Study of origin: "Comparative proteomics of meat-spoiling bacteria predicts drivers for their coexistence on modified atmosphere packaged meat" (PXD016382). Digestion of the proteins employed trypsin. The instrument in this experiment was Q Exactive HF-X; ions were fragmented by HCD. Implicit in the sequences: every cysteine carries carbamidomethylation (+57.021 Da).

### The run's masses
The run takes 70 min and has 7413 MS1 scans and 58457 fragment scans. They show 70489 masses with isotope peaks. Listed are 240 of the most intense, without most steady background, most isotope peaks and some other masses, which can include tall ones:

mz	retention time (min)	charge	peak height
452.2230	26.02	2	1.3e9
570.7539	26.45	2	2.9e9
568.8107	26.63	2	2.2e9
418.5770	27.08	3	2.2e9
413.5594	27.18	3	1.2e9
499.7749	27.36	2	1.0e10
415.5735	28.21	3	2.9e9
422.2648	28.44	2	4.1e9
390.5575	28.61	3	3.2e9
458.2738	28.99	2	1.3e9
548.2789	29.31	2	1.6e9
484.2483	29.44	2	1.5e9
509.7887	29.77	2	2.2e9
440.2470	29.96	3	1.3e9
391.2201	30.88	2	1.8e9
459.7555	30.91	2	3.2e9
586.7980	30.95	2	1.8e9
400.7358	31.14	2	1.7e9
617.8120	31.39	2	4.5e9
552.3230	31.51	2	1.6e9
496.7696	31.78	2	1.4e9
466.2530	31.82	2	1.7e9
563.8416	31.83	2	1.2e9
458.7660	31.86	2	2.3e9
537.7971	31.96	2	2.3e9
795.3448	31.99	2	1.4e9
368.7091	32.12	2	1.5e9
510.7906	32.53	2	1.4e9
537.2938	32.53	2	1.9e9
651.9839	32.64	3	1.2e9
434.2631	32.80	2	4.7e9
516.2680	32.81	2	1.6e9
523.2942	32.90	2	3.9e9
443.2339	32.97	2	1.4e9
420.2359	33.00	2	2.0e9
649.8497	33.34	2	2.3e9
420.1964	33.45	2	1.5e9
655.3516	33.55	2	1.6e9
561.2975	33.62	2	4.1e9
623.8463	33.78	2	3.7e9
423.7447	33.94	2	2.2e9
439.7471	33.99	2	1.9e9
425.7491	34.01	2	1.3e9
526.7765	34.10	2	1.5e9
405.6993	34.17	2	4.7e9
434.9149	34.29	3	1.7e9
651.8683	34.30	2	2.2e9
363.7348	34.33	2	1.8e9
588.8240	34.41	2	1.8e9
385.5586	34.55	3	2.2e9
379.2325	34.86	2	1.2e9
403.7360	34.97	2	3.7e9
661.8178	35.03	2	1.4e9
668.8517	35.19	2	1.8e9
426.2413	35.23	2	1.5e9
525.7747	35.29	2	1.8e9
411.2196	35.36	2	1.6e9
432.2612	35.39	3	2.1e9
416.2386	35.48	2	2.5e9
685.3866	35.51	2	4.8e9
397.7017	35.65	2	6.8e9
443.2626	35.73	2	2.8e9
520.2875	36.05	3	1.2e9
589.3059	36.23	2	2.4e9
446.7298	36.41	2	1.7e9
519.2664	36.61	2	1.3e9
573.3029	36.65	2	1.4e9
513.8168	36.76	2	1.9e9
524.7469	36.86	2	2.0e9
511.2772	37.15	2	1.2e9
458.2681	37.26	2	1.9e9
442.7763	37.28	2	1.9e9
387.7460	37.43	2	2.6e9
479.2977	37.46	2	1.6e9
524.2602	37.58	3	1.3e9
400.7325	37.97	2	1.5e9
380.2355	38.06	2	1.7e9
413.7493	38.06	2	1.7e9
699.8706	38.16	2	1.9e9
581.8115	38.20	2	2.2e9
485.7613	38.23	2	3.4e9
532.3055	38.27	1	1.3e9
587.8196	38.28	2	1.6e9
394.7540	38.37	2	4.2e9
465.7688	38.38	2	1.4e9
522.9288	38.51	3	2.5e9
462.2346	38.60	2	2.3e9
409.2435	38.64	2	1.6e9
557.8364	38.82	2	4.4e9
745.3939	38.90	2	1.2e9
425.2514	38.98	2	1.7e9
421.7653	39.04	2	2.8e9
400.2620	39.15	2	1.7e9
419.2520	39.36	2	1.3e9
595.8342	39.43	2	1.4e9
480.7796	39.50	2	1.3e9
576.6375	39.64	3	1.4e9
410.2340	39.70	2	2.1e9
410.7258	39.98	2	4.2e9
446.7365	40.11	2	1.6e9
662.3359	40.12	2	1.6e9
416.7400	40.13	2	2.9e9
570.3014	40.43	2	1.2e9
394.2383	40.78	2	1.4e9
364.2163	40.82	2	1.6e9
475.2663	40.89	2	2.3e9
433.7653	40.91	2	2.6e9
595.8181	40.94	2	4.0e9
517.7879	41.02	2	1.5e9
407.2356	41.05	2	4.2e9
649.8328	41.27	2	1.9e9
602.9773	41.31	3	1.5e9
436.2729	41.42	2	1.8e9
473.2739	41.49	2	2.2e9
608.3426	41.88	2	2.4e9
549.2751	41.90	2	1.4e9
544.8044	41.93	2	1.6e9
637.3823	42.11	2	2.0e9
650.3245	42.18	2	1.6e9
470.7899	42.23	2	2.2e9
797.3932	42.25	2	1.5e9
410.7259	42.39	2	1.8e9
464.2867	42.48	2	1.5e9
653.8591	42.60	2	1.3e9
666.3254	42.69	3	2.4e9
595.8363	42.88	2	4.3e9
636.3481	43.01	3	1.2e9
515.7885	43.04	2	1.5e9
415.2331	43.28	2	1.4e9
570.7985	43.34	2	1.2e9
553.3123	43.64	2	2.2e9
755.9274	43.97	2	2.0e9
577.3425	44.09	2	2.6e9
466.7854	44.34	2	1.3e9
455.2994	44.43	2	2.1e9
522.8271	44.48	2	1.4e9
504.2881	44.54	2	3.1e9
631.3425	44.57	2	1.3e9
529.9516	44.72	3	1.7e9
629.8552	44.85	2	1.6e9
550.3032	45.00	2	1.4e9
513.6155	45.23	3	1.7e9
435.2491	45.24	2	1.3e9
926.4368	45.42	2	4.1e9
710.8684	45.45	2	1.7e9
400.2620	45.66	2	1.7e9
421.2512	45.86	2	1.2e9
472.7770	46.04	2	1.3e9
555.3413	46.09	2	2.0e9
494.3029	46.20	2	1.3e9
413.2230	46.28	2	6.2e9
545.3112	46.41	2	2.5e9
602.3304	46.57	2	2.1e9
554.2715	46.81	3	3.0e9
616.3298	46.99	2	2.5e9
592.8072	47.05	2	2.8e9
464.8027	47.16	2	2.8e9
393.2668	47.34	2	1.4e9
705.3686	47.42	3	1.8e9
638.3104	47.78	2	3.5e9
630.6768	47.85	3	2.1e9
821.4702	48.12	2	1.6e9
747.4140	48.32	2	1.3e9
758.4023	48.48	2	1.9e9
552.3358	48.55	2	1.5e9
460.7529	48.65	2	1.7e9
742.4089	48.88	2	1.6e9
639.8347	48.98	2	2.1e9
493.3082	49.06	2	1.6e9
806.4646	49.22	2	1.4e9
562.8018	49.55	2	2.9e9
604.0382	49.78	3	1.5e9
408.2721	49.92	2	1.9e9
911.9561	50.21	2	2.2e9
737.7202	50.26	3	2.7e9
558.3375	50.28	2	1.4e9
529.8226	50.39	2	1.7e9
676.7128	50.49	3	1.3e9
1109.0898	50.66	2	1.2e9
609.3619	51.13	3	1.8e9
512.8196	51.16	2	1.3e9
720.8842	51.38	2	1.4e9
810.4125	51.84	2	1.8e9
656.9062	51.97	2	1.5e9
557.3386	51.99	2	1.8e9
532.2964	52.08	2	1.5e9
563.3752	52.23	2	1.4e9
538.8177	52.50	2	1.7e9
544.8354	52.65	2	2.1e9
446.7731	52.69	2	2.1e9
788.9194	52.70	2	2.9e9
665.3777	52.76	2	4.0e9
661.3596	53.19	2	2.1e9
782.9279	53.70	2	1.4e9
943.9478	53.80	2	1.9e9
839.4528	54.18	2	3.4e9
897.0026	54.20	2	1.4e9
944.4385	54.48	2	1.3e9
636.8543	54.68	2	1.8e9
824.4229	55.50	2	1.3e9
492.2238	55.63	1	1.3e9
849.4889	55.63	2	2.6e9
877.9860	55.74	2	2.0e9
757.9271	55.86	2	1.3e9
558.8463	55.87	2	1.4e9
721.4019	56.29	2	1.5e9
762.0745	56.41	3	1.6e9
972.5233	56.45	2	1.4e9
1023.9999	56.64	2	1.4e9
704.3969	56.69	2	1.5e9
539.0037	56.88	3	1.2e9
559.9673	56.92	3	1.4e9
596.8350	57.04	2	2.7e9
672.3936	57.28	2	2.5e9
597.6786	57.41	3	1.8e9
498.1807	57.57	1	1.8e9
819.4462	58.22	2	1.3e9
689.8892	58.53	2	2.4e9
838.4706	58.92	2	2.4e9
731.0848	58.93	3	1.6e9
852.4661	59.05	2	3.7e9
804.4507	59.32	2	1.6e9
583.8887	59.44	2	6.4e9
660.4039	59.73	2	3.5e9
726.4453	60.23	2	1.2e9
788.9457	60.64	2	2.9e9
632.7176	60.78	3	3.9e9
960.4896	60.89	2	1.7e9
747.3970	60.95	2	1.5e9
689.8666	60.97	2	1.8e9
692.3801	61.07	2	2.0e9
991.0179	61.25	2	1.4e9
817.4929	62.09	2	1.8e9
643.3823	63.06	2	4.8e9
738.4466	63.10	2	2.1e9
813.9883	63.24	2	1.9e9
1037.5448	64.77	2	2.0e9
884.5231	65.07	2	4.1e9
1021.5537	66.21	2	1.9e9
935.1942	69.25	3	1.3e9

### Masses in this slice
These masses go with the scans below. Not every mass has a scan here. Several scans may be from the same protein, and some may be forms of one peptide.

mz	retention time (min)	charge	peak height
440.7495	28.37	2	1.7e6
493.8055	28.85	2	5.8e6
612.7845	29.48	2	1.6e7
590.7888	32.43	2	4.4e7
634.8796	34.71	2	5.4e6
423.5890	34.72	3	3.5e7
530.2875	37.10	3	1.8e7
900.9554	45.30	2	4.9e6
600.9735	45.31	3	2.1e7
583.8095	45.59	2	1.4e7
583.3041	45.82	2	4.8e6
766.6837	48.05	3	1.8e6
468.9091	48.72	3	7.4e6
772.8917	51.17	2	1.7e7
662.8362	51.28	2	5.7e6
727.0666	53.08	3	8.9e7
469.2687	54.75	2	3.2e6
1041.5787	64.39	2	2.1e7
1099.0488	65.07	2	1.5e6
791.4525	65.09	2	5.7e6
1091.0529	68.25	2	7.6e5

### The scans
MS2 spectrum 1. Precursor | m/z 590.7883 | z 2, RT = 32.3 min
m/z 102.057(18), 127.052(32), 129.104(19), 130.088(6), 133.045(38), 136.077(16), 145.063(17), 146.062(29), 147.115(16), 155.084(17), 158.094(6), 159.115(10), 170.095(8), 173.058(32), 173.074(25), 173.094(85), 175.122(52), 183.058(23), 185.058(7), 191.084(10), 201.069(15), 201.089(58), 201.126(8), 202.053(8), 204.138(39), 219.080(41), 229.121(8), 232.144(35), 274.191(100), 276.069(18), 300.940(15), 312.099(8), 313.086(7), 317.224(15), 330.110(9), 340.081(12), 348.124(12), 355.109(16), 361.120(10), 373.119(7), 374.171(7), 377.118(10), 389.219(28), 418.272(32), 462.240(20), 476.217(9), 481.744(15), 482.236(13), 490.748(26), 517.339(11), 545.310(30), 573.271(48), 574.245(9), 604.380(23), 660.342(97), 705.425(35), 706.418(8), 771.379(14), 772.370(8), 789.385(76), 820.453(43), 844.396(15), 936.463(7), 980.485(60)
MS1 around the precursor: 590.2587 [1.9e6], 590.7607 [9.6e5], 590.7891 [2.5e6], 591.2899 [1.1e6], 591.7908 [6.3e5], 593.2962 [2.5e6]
Putative IDs:
1) AECDTSVTLGK (99%)
Annotation: imm(E) (102.057), y1-H2O (129.104), y1-NH3 (130.088), imm(C(cam)) (133.045), y1 (147.115), a2 (173.094), b2 (201.089), y2 (204.138), y3 (317.224), b3 (361.120), internal CDT (377.118), y4 (418.272), y9-H2O^2 (481.744), y9-NH3^2 (482.236), y9^2 (490.748), y5 (517.339), y6 (604.380), y7 (705.425), y8 (820.453), y9 (980.485)

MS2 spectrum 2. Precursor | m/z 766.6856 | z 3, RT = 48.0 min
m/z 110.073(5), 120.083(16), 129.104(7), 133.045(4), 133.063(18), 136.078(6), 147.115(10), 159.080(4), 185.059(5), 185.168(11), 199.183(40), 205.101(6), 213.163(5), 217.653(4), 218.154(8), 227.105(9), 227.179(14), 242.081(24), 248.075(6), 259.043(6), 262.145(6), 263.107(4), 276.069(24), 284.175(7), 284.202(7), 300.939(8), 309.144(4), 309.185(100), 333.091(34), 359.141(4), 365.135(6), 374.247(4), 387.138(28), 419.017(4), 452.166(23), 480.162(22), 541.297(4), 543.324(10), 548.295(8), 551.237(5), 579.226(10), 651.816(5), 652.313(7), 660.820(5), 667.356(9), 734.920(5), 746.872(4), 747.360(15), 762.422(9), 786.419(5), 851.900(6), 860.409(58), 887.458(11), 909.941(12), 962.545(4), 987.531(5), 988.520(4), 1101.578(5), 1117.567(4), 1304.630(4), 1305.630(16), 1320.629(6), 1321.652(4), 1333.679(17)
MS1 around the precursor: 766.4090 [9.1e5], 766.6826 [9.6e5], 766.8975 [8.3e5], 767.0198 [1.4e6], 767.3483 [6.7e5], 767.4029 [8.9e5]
Putative IDs:
1) DCGFVPECPNCSITLTYHK (99%)
Annotation: imm(H) (110.073), imm(F) (120.083), y1-H2O (129.104), imm(C(cam)) (133.045), imm(Y) (136.078), y1 (147.115), a2 (248.075), b2 (276.069), y2 (284.175), b3 (333.091), internal CGF (365.135), internal PEC (387.138), a4 (452.166), b4 (480.162), y4 (548.295), a5 (551.237), b5 (579.226), y12^2 (747.360), y6 (762.422), y14-NH3^2 (851.900), y14^2 (860.409), y15^2 (909.941), y8 (962.545), y11 (1333.679)

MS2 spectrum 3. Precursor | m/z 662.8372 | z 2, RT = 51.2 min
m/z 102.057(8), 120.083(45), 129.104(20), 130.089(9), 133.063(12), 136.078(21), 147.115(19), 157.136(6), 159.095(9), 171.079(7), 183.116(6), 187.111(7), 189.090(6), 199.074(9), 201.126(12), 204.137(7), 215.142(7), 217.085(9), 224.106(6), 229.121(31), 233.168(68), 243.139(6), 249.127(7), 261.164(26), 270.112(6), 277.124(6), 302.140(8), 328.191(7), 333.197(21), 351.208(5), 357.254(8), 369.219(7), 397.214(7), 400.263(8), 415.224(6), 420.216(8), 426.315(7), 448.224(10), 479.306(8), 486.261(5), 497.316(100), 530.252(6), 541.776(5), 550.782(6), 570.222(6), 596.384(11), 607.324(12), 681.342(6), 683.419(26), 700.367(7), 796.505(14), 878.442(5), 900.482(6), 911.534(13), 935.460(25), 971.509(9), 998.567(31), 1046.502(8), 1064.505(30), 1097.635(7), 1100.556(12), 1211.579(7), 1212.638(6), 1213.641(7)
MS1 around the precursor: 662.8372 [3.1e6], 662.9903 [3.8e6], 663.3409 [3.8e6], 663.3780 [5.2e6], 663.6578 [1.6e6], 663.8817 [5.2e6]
Putative IDs:
1) LFEGSETLDWK (99%)
Annotation: imm(E) (102.057), imm(F) (120.083), y1-H2O (129.104), y1-NH3 (130.089), y1 (147.115), imm(W) (159.095), a2 (233.168), b2 (261.164), y2 (333.197), y3 (448.224), y7 (878.442), y8 (935.460), y9-H2O (1046.502), y9 (1064.505), y10 (1211.579)
Another precursor seems to contribute: LDVSDLSVPPGVK (2+), giving b2 (229.121), b3 (328.191), y4 (400.263), b4 (415.224), y5 (497.316), b5 (530.252), y6 (596.384), y7 (683.419), y8 (796.505), y9 (911.534), y10 (998.567), y11 (1097.635)

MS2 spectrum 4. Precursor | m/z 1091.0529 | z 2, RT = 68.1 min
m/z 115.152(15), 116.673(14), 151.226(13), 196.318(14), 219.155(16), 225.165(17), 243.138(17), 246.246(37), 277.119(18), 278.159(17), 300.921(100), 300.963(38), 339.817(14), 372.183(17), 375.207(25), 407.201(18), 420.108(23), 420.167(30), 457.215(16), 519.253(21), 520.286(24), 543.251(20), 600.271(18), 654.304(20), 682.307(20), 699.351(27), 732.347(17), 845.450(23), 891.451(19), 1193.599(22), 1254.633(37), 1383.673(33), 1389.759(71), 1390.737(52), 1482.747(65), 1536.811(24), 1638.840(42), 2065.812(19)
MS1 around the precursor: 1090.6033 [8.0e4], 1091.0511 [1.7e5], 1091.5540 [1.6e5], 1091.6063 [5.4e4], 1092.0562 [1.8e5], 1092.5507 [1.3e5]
Putative IDs:
1) LEDNAGVVEYSLEELIEMK (99%)
Annotation: b2 (243.138), y2 (278.159), internal LEE (372.183), y3 (407.201), y4 (520.286), b5 (543.251), b6 (600.271), b7-NH3 (682.307), b7 (699.351), y7 (891.451), y10 (1254.633), y11 (1383.673), y12 (1482.747), y14 (1638.840)

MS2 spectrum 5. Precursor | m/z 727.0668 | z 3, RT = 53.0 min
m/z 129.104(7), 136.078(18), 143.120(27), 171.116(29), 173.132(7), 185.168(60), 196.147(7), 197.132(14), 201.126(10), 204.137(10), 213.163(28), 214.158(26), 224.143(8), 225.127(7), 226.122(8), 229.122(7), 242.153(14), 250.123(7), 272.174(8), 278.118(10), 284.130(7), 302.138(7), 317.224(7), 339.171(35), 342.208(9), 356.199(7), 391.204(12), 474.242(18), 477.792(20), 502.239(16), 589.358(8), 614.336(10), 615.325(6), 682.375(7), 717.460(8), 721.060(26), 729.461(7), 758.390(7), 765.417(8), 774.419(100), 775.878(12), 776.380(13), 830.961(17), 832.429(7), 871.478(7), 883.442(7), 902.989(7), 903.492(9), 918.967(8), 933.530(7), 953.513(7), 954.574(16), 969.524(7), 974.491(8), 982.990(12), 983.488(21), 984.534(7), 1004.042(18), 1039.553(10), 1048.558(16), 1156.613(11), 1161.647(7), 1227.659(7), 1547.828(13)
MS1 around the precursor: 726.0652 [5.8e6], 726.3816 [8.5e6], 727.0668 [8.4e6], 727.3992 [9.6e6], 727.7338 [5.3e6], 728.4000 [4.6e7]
Putative IDs:
1) QLNYLPSTTIDTDKGFLPR (90%)
Annotation: imm(Y) (136.078), a2 (214.158), b2-H2O (224.143), b2-NH3 (225.127), b2 (242.153), y2 (272.174), b3-NH3 (339.171), b3 (356.199), internal LNY (391.204), b4-NH3 (502.239), y5 (589.358), b5-H2O (614.336), b5-NH3 (615.325), y12^2 (682.375), prec-H2O^3 (721.060), y14-H2O^2 (765.417), y14^2 (774.419), y15^2 (830.961), y16-H2O^2 (903.492), y8 (933.530), y17^2 (969.524), y9 (1048.558), y10 (1161.647), y14 (1547.828)

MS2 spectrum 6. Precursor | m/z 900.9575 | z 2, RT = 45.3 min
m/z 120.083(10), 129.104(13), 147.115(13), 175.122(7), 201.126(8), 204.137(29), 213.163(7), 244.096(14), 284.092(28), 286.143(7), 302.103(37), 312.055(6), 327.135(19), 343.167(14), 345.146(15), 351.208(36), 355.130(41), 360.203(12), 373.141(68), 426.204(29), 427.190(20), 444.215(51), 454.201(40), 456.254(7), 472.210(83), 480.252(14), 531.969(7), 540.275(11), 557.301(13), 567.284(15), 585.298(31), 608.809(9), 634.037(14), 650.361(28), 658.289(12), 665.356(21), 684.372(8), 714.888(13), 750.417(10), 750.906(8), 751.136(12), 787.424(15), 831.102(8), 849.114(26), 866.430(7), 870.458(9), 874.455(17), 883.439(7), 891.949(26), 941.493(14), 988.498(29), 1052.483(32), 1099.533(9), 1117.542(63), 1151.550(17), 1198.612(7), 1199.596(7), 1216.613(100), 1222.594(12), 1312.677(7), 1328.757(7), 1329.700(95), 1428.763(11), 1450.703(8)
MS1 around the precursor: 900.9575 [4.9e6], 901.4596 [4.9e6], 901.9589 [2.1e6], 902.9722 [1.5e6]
Putative IDs:
1) EGDAVIVENSHGLEFGK (99%)
Annotation: imm(F) (120.083), y1-H2O (129.104), y1 (147.115), y2 (204.137), internal VI (213.163), internal EN (244.096), b3-H2O (284.092), internal DAV (286.143), b3 (302.103), internal VEN (343.167), a4 (345.146), y3 (351.208), b4-H2O (355.130), b4 (373.141), a5 (444.215), b5-H2O (454.201), internal IVEN (456.254), b5 (472.210), y4 (480.252), a6 (557.301), b6-H2O (567.284), b6 (585.298), y11^2 (608.809), y6 (650.361), y12^2 (665.356), b7 (684.372), y13^2 (714.888), y7 (787.424), y8 (874.455), prec-H2O^2 (891.949), y9 (988.498), y10-H2O (1099.533), y10 (1117.542), b11 (1151.550), y11-H2O (1198.612), y11-NH3 (1199.596), y11 (1216.613), y12-NH3 (1312.677), y12 (1329.700), y13 (1428.763), b14 (1450.703)

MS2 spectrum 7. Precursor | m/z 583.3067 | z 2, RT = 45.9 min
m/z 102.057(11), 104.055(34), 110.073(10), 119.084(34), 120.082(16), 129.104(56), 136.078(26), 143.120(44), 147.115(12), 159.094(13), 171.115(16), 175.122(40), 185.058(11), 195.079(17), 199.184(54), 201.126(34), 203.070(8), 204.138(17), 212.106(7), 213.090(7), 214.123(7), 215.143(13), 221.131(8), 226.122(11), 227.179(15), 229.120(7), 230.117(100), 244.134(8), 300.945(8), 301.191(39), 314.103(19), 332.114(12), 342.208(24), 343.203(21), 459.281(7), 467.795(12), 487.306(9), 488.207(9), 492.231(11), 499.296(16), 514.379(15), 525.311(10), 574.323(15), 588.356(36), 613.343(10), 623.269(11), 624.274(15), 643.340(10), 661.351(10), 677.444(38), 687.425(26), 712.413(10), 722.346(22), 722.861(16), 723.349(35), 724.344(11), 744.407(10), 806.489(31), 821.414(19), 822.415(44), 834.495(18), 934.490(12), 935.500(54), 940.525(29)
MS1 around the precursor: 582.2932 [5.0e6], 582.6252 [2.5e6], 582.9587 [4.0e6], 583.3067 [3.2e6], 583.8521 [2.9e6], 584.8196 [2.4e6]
Putative IDs:
1) DSEFVTALQR (90%)
Annotation: imm(E) (102.057), imm(F) (120.082), y1 (175.122), b2-H2O (185.058), b2 (203.070), b3-H2O (314.103), b3 (332.114), y4 (487.306), y5 (588.356), y6 (687.425), y7 (834.495)
Another precursor seems to contribute: TQIVVMGMER (2+), giving b2 (230.117), b3 (343.203), y4 (492.231), y6 (722.346), y7 (821.414)

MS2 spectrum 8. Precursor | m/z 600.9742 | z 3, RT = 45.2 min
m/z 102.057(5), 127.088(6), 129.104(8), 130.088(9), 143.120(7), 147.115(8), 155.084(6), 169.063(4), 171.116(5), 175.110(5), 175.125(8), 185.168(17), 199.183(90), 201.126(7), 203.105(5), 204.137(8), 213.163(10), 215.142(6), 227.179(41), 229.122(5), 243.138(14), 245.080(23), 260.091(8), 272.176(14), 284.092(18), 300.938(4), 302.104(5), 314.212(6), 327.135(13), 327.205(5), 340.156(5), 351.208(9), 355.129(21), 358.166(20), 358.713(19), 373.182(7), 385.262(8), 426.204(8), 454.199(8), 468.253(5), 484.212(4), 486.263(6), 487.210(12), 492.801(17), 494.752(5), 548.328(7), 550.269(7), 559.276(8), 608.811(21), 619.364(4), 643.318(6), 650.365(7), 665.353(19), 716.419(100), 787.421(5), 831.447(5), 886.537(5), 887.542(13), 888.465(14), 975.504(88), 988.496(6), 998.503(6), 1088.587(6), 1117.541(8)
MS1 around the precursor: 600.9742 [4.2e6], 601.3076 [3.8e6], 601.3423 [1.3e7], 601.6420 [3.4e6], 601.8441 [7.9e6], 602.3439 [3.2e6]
Same neutral mass as scan 6, in a different charge state and at about the same time. The peaks in common include that scan's y2, y3, y6, y7, y9, y10, y11^2 and y12^2.
Putative IDs:
1) EGDAVIVENSHGLEFGK (99%)
Annotation: a1 (102.057), y1-H2O (129.104), y1-NH3 (130.088), y1 (147.115), b2-H2O (169.063), y2 (204.137), b3-H2O (284.092), b3 (302.104), y3 (351.208), b4-H2O (355.129), b5-H2O (454.199), y9^2 (494.752), y10-H2O^2 (550.269), y10^2 (559.276), y11^2 (608.811), y6 (650.365), y12^2 (665.353), y7 (787.421), y9 (988.496), y10 (1117.541)

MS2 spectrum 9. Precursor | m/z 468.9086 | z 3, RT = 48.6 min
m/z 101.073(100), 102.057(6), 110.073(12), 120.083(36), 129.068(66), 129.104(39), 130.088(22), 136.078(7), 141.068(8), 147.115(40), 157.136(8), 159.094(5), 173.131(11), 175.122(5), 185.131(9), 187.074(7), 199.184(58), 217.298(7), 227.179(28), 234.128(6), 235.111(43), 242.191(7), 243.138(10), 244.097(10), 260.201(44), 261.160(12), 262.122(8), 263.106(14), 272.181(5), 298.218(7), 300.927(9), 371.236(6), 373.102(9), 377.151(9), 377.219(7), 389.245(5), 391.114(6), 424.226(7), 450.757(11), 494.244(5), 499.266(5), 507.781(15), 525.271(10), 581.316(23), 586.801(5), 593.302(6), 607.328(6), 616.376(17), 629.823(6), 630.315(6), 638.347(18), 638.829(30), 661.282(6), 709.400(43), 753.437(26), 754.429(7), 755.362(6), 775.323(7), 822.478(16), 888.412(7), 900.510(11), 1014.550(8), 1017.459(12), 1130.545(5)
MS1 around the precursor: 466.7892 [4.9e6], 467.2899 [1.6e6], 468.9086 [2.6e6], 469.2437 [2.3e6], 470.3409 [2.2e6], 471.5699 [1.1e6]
Putative IDs:
1) GADFNFHNIELK (99%)
Annotation: a2 (101.073), imm(E) (102.057), imm(H) (110.073), imm(F) (120.083), b2 (129.068), y1-H2O (129.104), y1-NH3 (130.088), y1 (147.115), internal AD (187.074), internal FN-CO (234.128), internal DF-CO (235.111), y2-H2O (242.191), internal IE (243.138), b3 (244.097), y2 (260.201), internal FN (262.122), internal DF (263.106), y3-H2O (371.236), internal DFN (377.151), y6^2 (377.219), y3 (389.245), y7^2 (450.757), internal HNIE (494.244), y8-NH3^2 (499.266), y8^2 (507.781), y9^2 (581.316), y5 (616.376), y10-H2O^2 (629.823), y10-NH3^2 (630.315), y10^2 (638.829), y6 (753.437), y7 (900.510), y8 (1014.550)

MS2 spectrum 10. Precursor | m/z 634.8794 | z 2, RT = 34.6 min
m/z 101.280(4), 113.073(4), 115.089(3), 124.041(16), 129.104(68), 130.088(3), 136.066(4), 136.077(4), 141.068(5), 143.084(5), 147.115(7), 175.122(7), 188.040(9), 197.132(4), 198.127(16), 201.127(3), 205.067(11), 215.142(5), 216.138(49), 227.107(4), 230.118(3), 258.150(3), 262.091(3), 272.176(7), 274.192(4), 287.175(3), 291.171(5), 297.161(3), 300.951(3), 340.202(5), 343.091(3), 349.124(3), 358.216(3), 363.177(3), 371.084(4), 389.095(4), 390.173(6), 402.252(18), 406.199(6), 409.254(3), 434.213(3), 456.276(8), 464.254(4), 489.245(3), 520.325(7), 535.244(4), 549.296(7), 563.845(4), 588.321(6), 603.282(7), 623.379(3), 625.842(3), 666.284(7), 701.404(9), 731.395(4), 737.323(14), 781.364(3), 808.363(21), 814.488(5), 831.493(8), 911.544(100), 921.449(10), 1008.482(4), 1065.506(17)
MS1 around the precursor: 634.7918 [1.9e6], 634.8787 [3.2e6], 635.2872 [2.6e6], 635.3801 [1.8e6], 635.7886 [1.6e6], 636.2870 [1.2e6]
Putative IDs:
1) AASKPIIADGGIR (99%)
Annotation: a2 (115.089), b2 (143.084), y1 (175.122), b3 (230.118), internal ASK (287.175), b4-H2O (340.202), b4 (358.216), y4 (402.252), y9^2 (456.276), y10^2 (520.325), y11^2 (563.845), y6 (588.321), y7 (701.404), y8 (814.488), y9 (911.544)

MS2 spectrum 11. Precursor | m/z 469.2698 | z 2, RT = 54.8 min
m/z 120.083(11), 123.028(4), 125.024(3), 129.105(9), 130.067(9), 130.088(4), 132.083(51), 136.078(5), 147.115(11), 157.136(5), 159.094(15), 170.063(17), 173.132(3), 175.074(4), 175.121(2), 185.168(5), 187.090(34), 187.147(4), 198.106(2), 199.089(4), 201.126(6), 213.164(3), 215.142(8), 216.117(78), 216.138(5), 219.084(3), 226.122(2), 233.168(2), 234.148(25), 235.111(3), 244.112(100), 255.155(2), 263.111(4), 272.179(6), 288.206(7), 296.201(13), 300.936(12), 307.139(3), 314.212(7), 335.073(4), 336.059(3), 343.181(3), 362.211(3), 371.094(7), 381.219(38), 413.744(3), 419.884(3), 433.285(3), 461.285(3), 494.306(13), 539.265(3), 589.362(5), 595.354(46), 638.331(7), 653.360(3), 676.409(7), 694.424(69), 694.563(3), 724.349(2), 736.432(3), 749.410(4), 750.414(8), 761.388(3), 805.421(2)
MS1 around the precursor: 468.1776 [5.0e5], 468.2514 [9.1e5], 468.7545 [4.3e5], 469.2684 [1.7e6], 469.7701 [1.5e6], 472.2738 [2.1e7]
Putative IDs:
1) GWVTIFSK (99%)
Annotation: imm(F) (120.083), y1-H2O (129.105), y1-NH3 (130.088), y1 (147.115), imm(W) (159.094), internal VT-CO (173.132), internal TI-CO (187.147), internal VT (201.126), internal TI (215.142), a2 (216.117), y2-H2O (216.138), y2 (234.148), internal FS (235.111), b2 (244.112), internal VTI-H2O (296.201), internal VTI (314.212), b3 (343.181), internal TIF (362.211), y3 (381.219), internal VTIF (461.285), y4 (494.306), y5 (595.354), y6-H2O (676.409), y6 (694.424)

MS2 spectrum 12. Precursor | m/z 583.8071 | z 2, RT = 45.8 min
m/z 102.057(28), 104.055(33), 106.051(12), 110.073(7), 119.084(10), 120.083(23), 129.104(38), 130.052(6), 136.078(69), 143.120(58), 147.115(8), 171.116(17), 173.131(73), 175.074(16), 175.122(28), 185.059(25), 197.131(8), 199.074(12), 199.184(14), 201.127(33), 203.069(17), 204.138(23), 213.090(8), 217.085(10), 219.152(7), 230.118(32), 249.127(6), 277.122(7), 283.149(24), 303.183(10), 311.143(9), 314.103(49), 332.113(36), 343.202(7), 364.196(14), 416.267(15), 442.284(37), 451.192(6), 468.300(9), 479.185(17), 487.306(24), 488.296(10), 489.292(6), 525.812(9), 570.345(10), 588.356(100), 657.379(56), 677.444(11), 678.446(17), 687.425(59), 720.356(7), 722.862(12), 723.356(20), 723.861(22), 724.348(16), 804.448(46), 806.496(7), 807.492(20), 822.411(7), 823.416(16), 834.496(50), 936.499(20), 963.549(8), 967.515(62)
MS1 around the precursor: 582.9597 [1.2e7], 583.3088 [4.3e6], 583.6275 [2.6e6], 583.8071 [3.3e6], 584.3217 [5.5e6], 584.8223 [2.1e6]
Putative IDs:
1) DSEFVTALQR via the M+1 peak (99%)
Annotation: imm(E) (102.057), imm(F) (120.083), a2 (175.074), y1 (175.122), b2-H2O (185.059), b2 (203.069), y2 (303.183), b3-H2O (314.103), b3 (332.113), y3 (416.267), a4 (451.192), b4 (479.185), y4 (487.306), y5-H2O (570.345), y5 (588.356), y6 (687.425), y7 (834.496), y8 (963.549)

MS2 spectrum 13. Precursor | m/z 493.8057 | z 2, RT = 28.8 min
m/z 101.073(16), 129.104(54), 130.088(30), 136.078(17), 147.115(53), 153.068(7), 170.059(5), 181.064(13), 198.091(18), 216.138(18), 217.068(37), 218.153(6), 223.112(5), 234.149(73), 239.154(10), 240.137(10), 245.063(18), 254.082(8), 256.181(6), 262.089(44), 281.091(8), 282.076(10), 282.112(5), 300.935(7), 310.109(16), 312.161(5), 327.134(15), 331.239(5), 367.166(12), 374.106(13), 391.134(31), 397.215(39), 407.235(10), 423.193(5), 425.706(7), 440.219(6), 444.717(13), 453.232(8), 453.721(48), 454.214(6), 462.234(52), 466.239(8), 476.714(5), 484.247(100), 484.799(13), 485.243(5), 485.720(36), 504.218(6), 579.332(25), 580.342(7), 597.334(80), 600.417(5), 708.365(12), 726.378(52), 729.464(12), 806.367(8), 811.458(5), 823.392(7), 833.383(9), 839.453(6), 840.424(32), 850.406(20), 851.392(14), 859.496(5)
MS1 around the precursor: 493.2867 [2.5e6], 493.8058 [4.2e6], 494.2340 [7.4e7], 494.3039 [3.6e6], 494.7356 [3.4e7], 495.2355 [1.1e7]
Putative IDs:
1) EKEAVVLAK (90%)
Annotation: y1-H2O (129.104), y1-NH3 (130.088), y1 (147.115), y2 (218.153), b2-H2O (240.137), y3 (331.239), b4-H2O (440.219), prec-H2O^2 (484.799), y6 (600.417), y7 (729.464)
Another precursor seems to contribute: M[+15.9949]NELSYSK (2+), giving y2 (234.149), b2 (262.089), b3 (391.134), y3 (397.215), y4 (484.247), b4 (504.218), y5 (597.334), y6 (726.378), y7 (840.424)

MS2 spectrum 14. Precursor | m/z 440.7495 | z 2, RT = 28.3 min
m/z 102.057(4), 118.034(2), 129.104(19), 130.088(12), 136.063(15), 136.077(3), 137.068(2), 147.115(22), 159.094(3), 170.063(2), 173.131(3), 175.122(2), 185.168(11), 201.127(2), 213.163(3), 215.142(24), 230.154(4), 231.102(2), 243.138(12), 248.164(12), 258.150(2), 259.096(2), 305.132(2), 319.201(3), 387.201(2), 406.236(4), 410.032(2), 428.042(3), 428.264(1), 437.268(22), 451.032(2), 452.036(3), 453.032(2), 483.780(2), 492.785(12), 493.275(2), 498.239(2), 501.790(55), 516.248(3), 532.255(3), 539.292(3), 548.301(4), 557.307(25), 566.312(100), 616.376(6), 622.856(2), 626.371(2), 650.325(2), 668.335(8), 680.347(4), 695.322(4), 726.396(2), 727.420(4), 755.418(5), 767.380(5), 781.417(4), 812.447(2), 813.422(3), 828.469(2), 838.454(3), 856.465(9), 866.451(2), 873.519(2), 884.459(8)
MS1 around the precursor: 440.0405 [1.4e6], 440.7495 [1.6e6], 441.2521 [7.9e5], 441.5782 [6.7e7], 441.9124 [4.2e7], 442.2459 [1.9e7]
Putative IDs:
1) VLETYQK (90%)
Annotation: imm(E) (102.057), y1-H2O (129.104), y1-NH3 (130.088), imm(Y) (136.077), y1 (147.115), a2 (185.168), b2 (213.163), y2-NH3 (258.150), y4 (539.292), y5-H2O (650.325), y5 (668.335), y6 (781.417)

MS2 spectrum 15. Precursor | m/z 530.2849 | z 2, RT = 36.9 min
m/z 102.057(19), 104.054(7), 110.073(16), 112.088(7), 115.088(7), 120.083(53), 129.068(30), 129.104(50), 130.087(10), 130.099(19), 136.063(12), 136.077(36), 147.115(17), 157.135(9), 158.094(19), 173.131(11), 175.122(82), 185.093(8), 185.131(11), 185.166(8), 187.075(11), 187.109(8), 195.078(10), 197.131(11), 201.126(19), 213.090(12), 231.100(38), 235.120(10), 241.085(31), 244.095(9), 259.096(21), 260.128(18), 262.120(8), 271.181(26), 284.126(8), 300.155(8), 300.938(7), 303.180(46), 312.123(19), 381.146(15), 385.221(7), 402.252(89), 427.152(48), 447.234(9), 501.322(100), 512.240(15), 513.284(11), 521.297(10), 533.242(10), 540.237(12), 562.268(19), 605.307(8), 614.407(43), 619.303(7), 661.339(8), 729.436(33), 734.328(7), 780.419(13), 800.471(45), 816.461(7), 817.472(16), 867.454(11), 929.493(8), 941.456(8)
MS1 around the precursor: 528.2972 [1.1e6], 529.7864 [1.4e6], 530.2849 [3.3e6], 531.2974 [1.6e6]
Putative IDs:
1) EEADIVVGAR via the M+1 peak (99%)
Annotation: a1 (102.057), imm(R-NH3) (112.088), internal GA (129.068), y1-NH3 (158.094), y1 (175.122), internal AD (187.075), a2 (231.100), b2-H2O (241.085), b2 (259.096), y3 (303.180), b3-H2O (312.123), y4-NH3 (385.221), y4 (402.252), b4-H2O (427.152), y5 (501.322), b5-H2O (540.237), y6 (614.407), y7 (729.436), y8 (800.471)

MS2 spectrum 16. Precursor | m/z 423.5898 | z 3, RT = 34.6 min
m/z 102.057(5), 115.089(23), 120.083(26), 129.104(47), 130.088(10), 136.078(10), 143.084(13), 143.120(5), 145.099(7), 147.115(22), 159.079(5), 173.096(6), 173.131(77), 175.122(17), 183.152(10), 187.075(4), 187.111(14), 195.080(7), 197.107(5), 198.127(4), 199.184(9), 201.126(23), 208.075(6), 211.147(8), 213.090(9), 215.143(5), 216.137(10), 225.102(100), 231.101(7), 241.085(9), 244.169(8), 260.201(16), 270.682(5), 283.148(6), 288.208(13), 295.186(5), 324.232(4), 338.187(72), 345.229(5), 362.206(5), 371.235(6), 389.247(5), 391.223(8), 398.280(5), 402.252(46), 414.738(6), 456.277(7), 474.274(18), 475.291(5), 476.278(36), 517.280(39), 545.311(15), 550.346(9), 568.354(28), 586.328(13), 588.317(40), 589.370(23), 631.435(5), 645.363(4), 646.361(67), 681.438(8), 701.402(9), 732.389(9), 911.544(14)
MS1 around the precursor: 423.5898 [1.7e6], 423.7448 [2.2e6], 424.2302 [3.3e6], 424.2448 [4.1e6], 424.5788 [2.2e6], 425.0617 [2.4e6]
The same neutral mass as scan 10, in a different charge state and at about the same time. Shared peaks include scan 10's b2, y1, y4, y6, y7, y9 and y9^2.
Putative IDs:
1) AASKPIIADGGIR (99%)
Annotation: a2 (115.089), b2 (143.084), y1 (175.122), y2 (288.208), internal PII (324.232), y3 (345.229), y4 (402.252), y9^2 (456.277), y5 (517.280), b6-H2O (550.346), b6 (568.354), y6 (588.317), b7 (681.438), y7 (701.402), y9 (911.544)

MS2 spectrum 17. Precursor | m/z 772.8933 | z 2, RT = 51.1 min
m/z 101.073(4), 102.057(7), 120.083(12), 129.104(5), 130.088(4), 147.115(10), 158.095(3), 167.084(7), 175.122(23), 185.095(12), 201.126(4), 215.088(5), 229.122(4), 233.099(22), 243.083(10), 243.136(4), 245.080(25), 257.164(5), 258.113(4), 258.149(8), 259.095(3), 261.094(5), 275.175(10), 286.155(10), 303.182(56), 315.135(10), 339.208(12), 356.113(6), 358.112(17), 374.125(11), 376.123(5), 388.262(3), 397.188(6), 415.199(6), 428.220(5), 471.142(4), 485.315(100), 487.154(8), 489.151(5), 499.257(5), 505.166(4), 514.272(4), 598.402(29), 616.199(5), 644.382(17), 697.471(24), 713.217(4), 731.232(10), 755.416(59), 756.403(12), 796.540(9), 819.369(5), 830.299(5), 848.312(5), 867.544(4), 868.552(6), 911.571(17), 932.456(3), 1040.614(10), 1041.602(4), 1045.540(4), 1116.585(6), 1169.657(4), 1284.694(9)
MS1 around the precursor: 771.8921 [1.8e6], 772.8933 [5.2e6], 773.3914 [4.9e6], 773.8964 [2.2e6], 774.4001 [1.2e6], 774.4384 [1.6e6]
Putative IDs:
1) EMDEEDVVLPLQK (99%)
Annotation: imm(Q) (101.073), a1 (102.057), y1-H2O (129.104), y1-NH3 (130.088), y1 (147.115), a2 (233.099), b2-H2O (243.083), internal DE (245.080), y2-H2O (257.164), y2-NH3 (258.149), internal EE (259.095), b2 (261.094), y2 (275.175), internal PLQ (339.208), internal DEE-H2O (356.113), b3-H2O (358.112), internal DEE (374.125), b3 (376.123), y3 (388.262), y4 (485.315), b4-H2O (487.154), internal DEED (489.151), b4 (505.166), y5 (598.402), b5-H2O (616.199), y6 (697.471), b6-H2O (731.232), y7 (796.540), b7-H2O (830.299), b7 (848.312), y8 (911.571), y9 (1040.614), y10 (1169.657), y11 (1284.694)

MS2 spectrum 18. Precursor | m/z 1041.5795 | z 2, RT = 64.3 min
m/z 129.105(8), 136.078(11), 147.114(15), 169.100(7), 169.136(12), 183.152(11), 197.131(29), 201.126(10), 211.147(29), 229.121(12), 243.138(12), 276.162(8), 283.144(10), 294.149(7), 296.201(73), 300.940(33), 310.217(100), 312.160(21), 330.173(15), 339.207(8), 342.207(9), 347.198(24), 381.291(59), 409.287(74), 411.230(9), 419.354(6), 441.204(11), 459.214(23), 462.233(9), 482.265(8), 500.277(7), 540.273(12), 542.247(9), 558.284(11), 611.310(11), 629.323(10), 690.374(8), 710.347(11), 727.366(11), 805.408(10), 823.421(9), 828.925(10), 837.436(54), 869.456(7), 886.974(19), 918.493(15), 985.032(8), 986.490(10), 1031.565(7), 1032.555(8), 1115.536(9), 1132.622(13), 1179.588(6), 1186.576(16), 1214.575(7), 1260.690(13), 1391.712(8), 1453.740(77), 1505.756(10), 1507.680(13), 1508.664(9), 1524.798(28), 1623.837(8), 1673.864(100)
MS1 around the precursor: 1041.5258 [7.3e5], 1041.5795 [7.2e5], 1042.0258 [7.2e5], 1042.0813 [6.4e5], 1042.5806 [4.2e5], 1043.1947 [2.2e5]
Putative IDs:
1) LPVVPANMQTIIDETIAEK (99%)
Annotation: y1-H2O (129.105), y1 (147.114), internal PA (169.100), internal PV-CO (169.136), a2 (183.152), internal PV (197.131), internal ID-CO (201.126), b2 (211.147), internal ID (229.121), y2 (276.162), internal PAN (283.144), internal PVV (296.201), b3 (310.217), y3-NH3 (330.173), internal IID (342.207), y3 (347.198), a4 (381.291), b4 (409.287), internal PANMQ (542.247), y6 (690.374), y7 (805.408), y15-NH3^2 (828.925), y15^2 (837.436), y16^2 (886.974), y8 (918.493), y18^2 (985.032), y9 (1031.565), prec-H2O^2 (1032.555), y10 (1132.622), y11 (1260.690), y12 (1391.712), y13 (1505.756), y15 (1673.864)
Another precursor seems to contribute: ESLEVAPAVAEYLTFDAEK (2+), giving b4 (459.214), b5 (558.284), b6 (629.323), y6 (710.347), y8 (986.490), y9 (1115.536), y10 (1186.576), y13 (1453.740)

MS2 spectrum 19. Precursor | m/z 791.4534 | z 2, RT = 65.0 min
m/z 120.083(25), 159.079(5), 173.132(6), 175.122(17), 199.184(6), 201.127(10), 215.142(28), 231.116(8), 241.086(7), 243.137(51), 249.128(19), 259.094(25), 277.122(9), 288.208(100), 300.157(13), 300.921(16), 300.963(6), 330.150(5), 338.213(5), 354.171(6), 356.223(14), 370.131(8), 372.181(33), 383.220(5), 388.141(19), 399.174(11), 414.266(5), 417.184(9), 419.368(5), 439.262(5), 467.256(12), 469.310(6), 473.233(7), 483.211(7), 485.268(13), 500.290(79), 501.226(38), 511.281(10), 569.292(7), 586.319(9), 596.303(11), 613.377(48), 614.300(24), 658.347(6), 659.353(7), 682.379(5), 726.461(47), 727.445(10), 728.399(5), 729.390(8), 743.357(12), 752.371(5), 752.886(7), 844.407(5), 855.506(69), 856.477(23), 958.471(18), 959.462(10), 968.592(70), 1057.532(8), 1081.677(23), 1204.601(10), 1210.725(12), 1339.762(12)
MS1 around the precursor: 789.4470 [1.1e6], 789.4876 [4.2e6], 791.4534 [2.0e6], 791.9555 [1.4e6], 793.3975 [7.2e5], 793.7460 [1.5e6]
Putative IDs:
1) IEEELLELLPDIR (99%)
Annotation: y1 (175.122), a2 (215.142), internal EE-H2O (241.086), b2 (243.137), internal EE (259.094), y2 (288.208), internal ELL-H2O (338.213), b3-H2O (354.171), internal ELL (356.223), internal EEE-H2O (370.131), b3 (372.181), internal EEE (388.141), internal LLPD (439.262), internal LLEL (469.310), a4 (473.233), b4-H2O (483.211), internal EELL (485.268), y4 (500.290), b4 (501.226), b5-H2O (596.303), y5 (613.377), y6 (726.461), y7 (855.506), y8 (968.592), y9 (1081.677), y10 (1210.725), y11 (1339.762)

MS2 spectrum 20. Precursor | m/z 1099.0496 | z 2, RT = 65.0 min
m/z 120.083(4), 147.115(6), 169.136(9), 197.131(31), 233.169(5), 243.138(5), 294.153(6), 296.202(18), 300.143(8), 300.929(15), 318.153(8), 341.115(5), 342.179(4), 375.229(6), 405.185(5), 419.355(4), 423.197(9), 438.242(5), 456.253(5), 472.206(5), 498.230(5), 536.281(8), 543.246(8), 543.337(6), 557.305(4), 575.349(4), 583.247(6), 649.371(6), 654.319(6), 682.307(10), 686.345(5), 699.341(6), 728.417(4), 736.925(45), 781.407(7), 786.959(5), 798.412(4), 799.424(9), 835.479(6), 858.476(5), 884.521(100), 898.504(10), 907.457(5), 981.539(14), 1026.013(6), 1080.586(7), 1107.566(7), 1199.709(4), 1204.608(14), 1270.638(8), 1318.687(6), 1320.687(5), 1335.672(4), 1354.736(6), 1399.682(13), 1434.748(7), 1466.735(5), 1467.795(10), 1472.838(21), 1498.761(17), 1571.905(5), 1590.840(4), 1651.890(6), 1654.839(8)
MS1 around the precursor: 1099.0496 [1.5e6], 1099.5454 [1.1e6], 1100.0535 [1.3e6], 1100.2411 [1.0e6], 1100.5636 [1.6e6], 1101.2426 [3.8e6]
Against scan 4, this peptide measures about 15.99 Da heavier. Shared peaks include that scan's b2, b5 and b7. Shifted by that mass: that scan's y2 to 294.153, y3 to 423.197, y4 to 536.281, y7 to 907.457, y10 to 1270.638.
Putative IDs:
1) LEDNAGVVEYSLEELIEM[+15.9949]K (99%)
Annotation: y1 (147.115), b2 (243.138), y2 (294.153), y3-H2O (405.185), y3 (423.197), b4 (472.206), y4 (536.281), b5 (543.246), b6-NH3 (583.247), y5 (649.371), b7-NH3 (682.307), b7 (699.341), b8 (798.412), y13^2 (799.424), y7 (907.457), y9 (1107.566), y10 (1270.638), y11 (1399.682), y12-CH4SO (1434.748), y12 (1498.761), y14-CH4SO (1590.840), y14 (1654.839)

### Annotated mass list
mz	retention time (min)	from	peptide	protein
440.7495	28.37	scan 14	VLETYQK	priA
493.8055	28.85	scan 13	EKEAVVLAK	Stage 0 sporulation protein (A0A1D2JYR3)
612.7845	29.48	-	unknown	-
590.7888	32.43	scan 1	AECDTSVTLGK	guaC
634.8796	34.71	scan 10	AASKPIIADGGIR	guaC
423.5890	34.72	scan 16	AASKPIIADGGIR	guaC
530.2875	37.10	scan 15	EEADIVVGAR via the M+1 peak	priA
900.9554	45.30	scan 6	EGDAVIVENSHGLEFGK	Stage 0 sporulation protein (A0A1D2JYR3)
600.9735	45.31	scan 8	EGDAVIVENSHGLEFGK	Stage 0 sporulation protein (A0A1D2JYR3)
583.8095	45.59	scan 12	DSEFVTALQR via the M+1 peak	priA
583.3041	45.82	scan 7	DSEFVTALQR	priA
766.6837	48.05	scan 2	DCGFVPECPNCSITLTYHK	priA
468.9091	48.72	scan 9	GADFNFHNIELK	DNA mismatch repair protein MutH (A0A291KD57)
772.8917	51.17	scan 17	EMDEEDVVLPLQK	Stage 0 sporulation protein (A0A1D2JYR3)
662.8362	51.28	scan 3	LFEGSETLDWK	priA
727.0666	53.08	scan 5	QLNYLPSTTIDTDKGFLPR	DNA mismatch repair protein MutH (A0A291KD57)
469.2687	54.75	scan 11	GWVTIFSK	priA
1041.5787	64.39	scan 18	LPVVPANMQTIIDETIAEK	guaC
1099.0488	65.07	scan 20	LEDNAGVVEYSLEELIEM[+15.9949]K	Stage 0 sporulation protein (A0A1D2JYR3)
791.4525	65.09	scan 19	IEEELLELLPDIR	priA
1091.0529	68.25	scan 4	LEDNAGVVEYSLEELIEMK	Stage 0 sporulation protein (A0A1D2JYR3)

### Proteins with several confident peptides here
- Scans 1, 10, 16 and 18: 3 peptides of GMP reductase (guaC, A0A1D2KGK5). These scans cover residues 23-33, 38-56 and 199-211 of its 324 residues.
- Scans 2, 3, 7, 11, 12, 14, 15 and 19: 7 peptides of Replication restart protein PriA (priA, A0A1D2LDI7). These scans cover residues 131-141, 145-154, 239-246, 364-373, 510-528, 566-578 and 778-784 of its 802 residues.
- Scans 4, 6, 8, 13, 17 and 20: 4 peptides of Stage 0 sporulation protein (CNY62_06090, A0A1D2JYR3). These scans cover residues 27-43, 50-62, 82-90 and 249-267 of its 271 residues.
- Scans 5 and 9: 2 peptides of DNA mismatch repair protein MutH (CNY62_00600, A0A291KD57). These scans cover residues 81-92 and 285-303 of its 483 residues.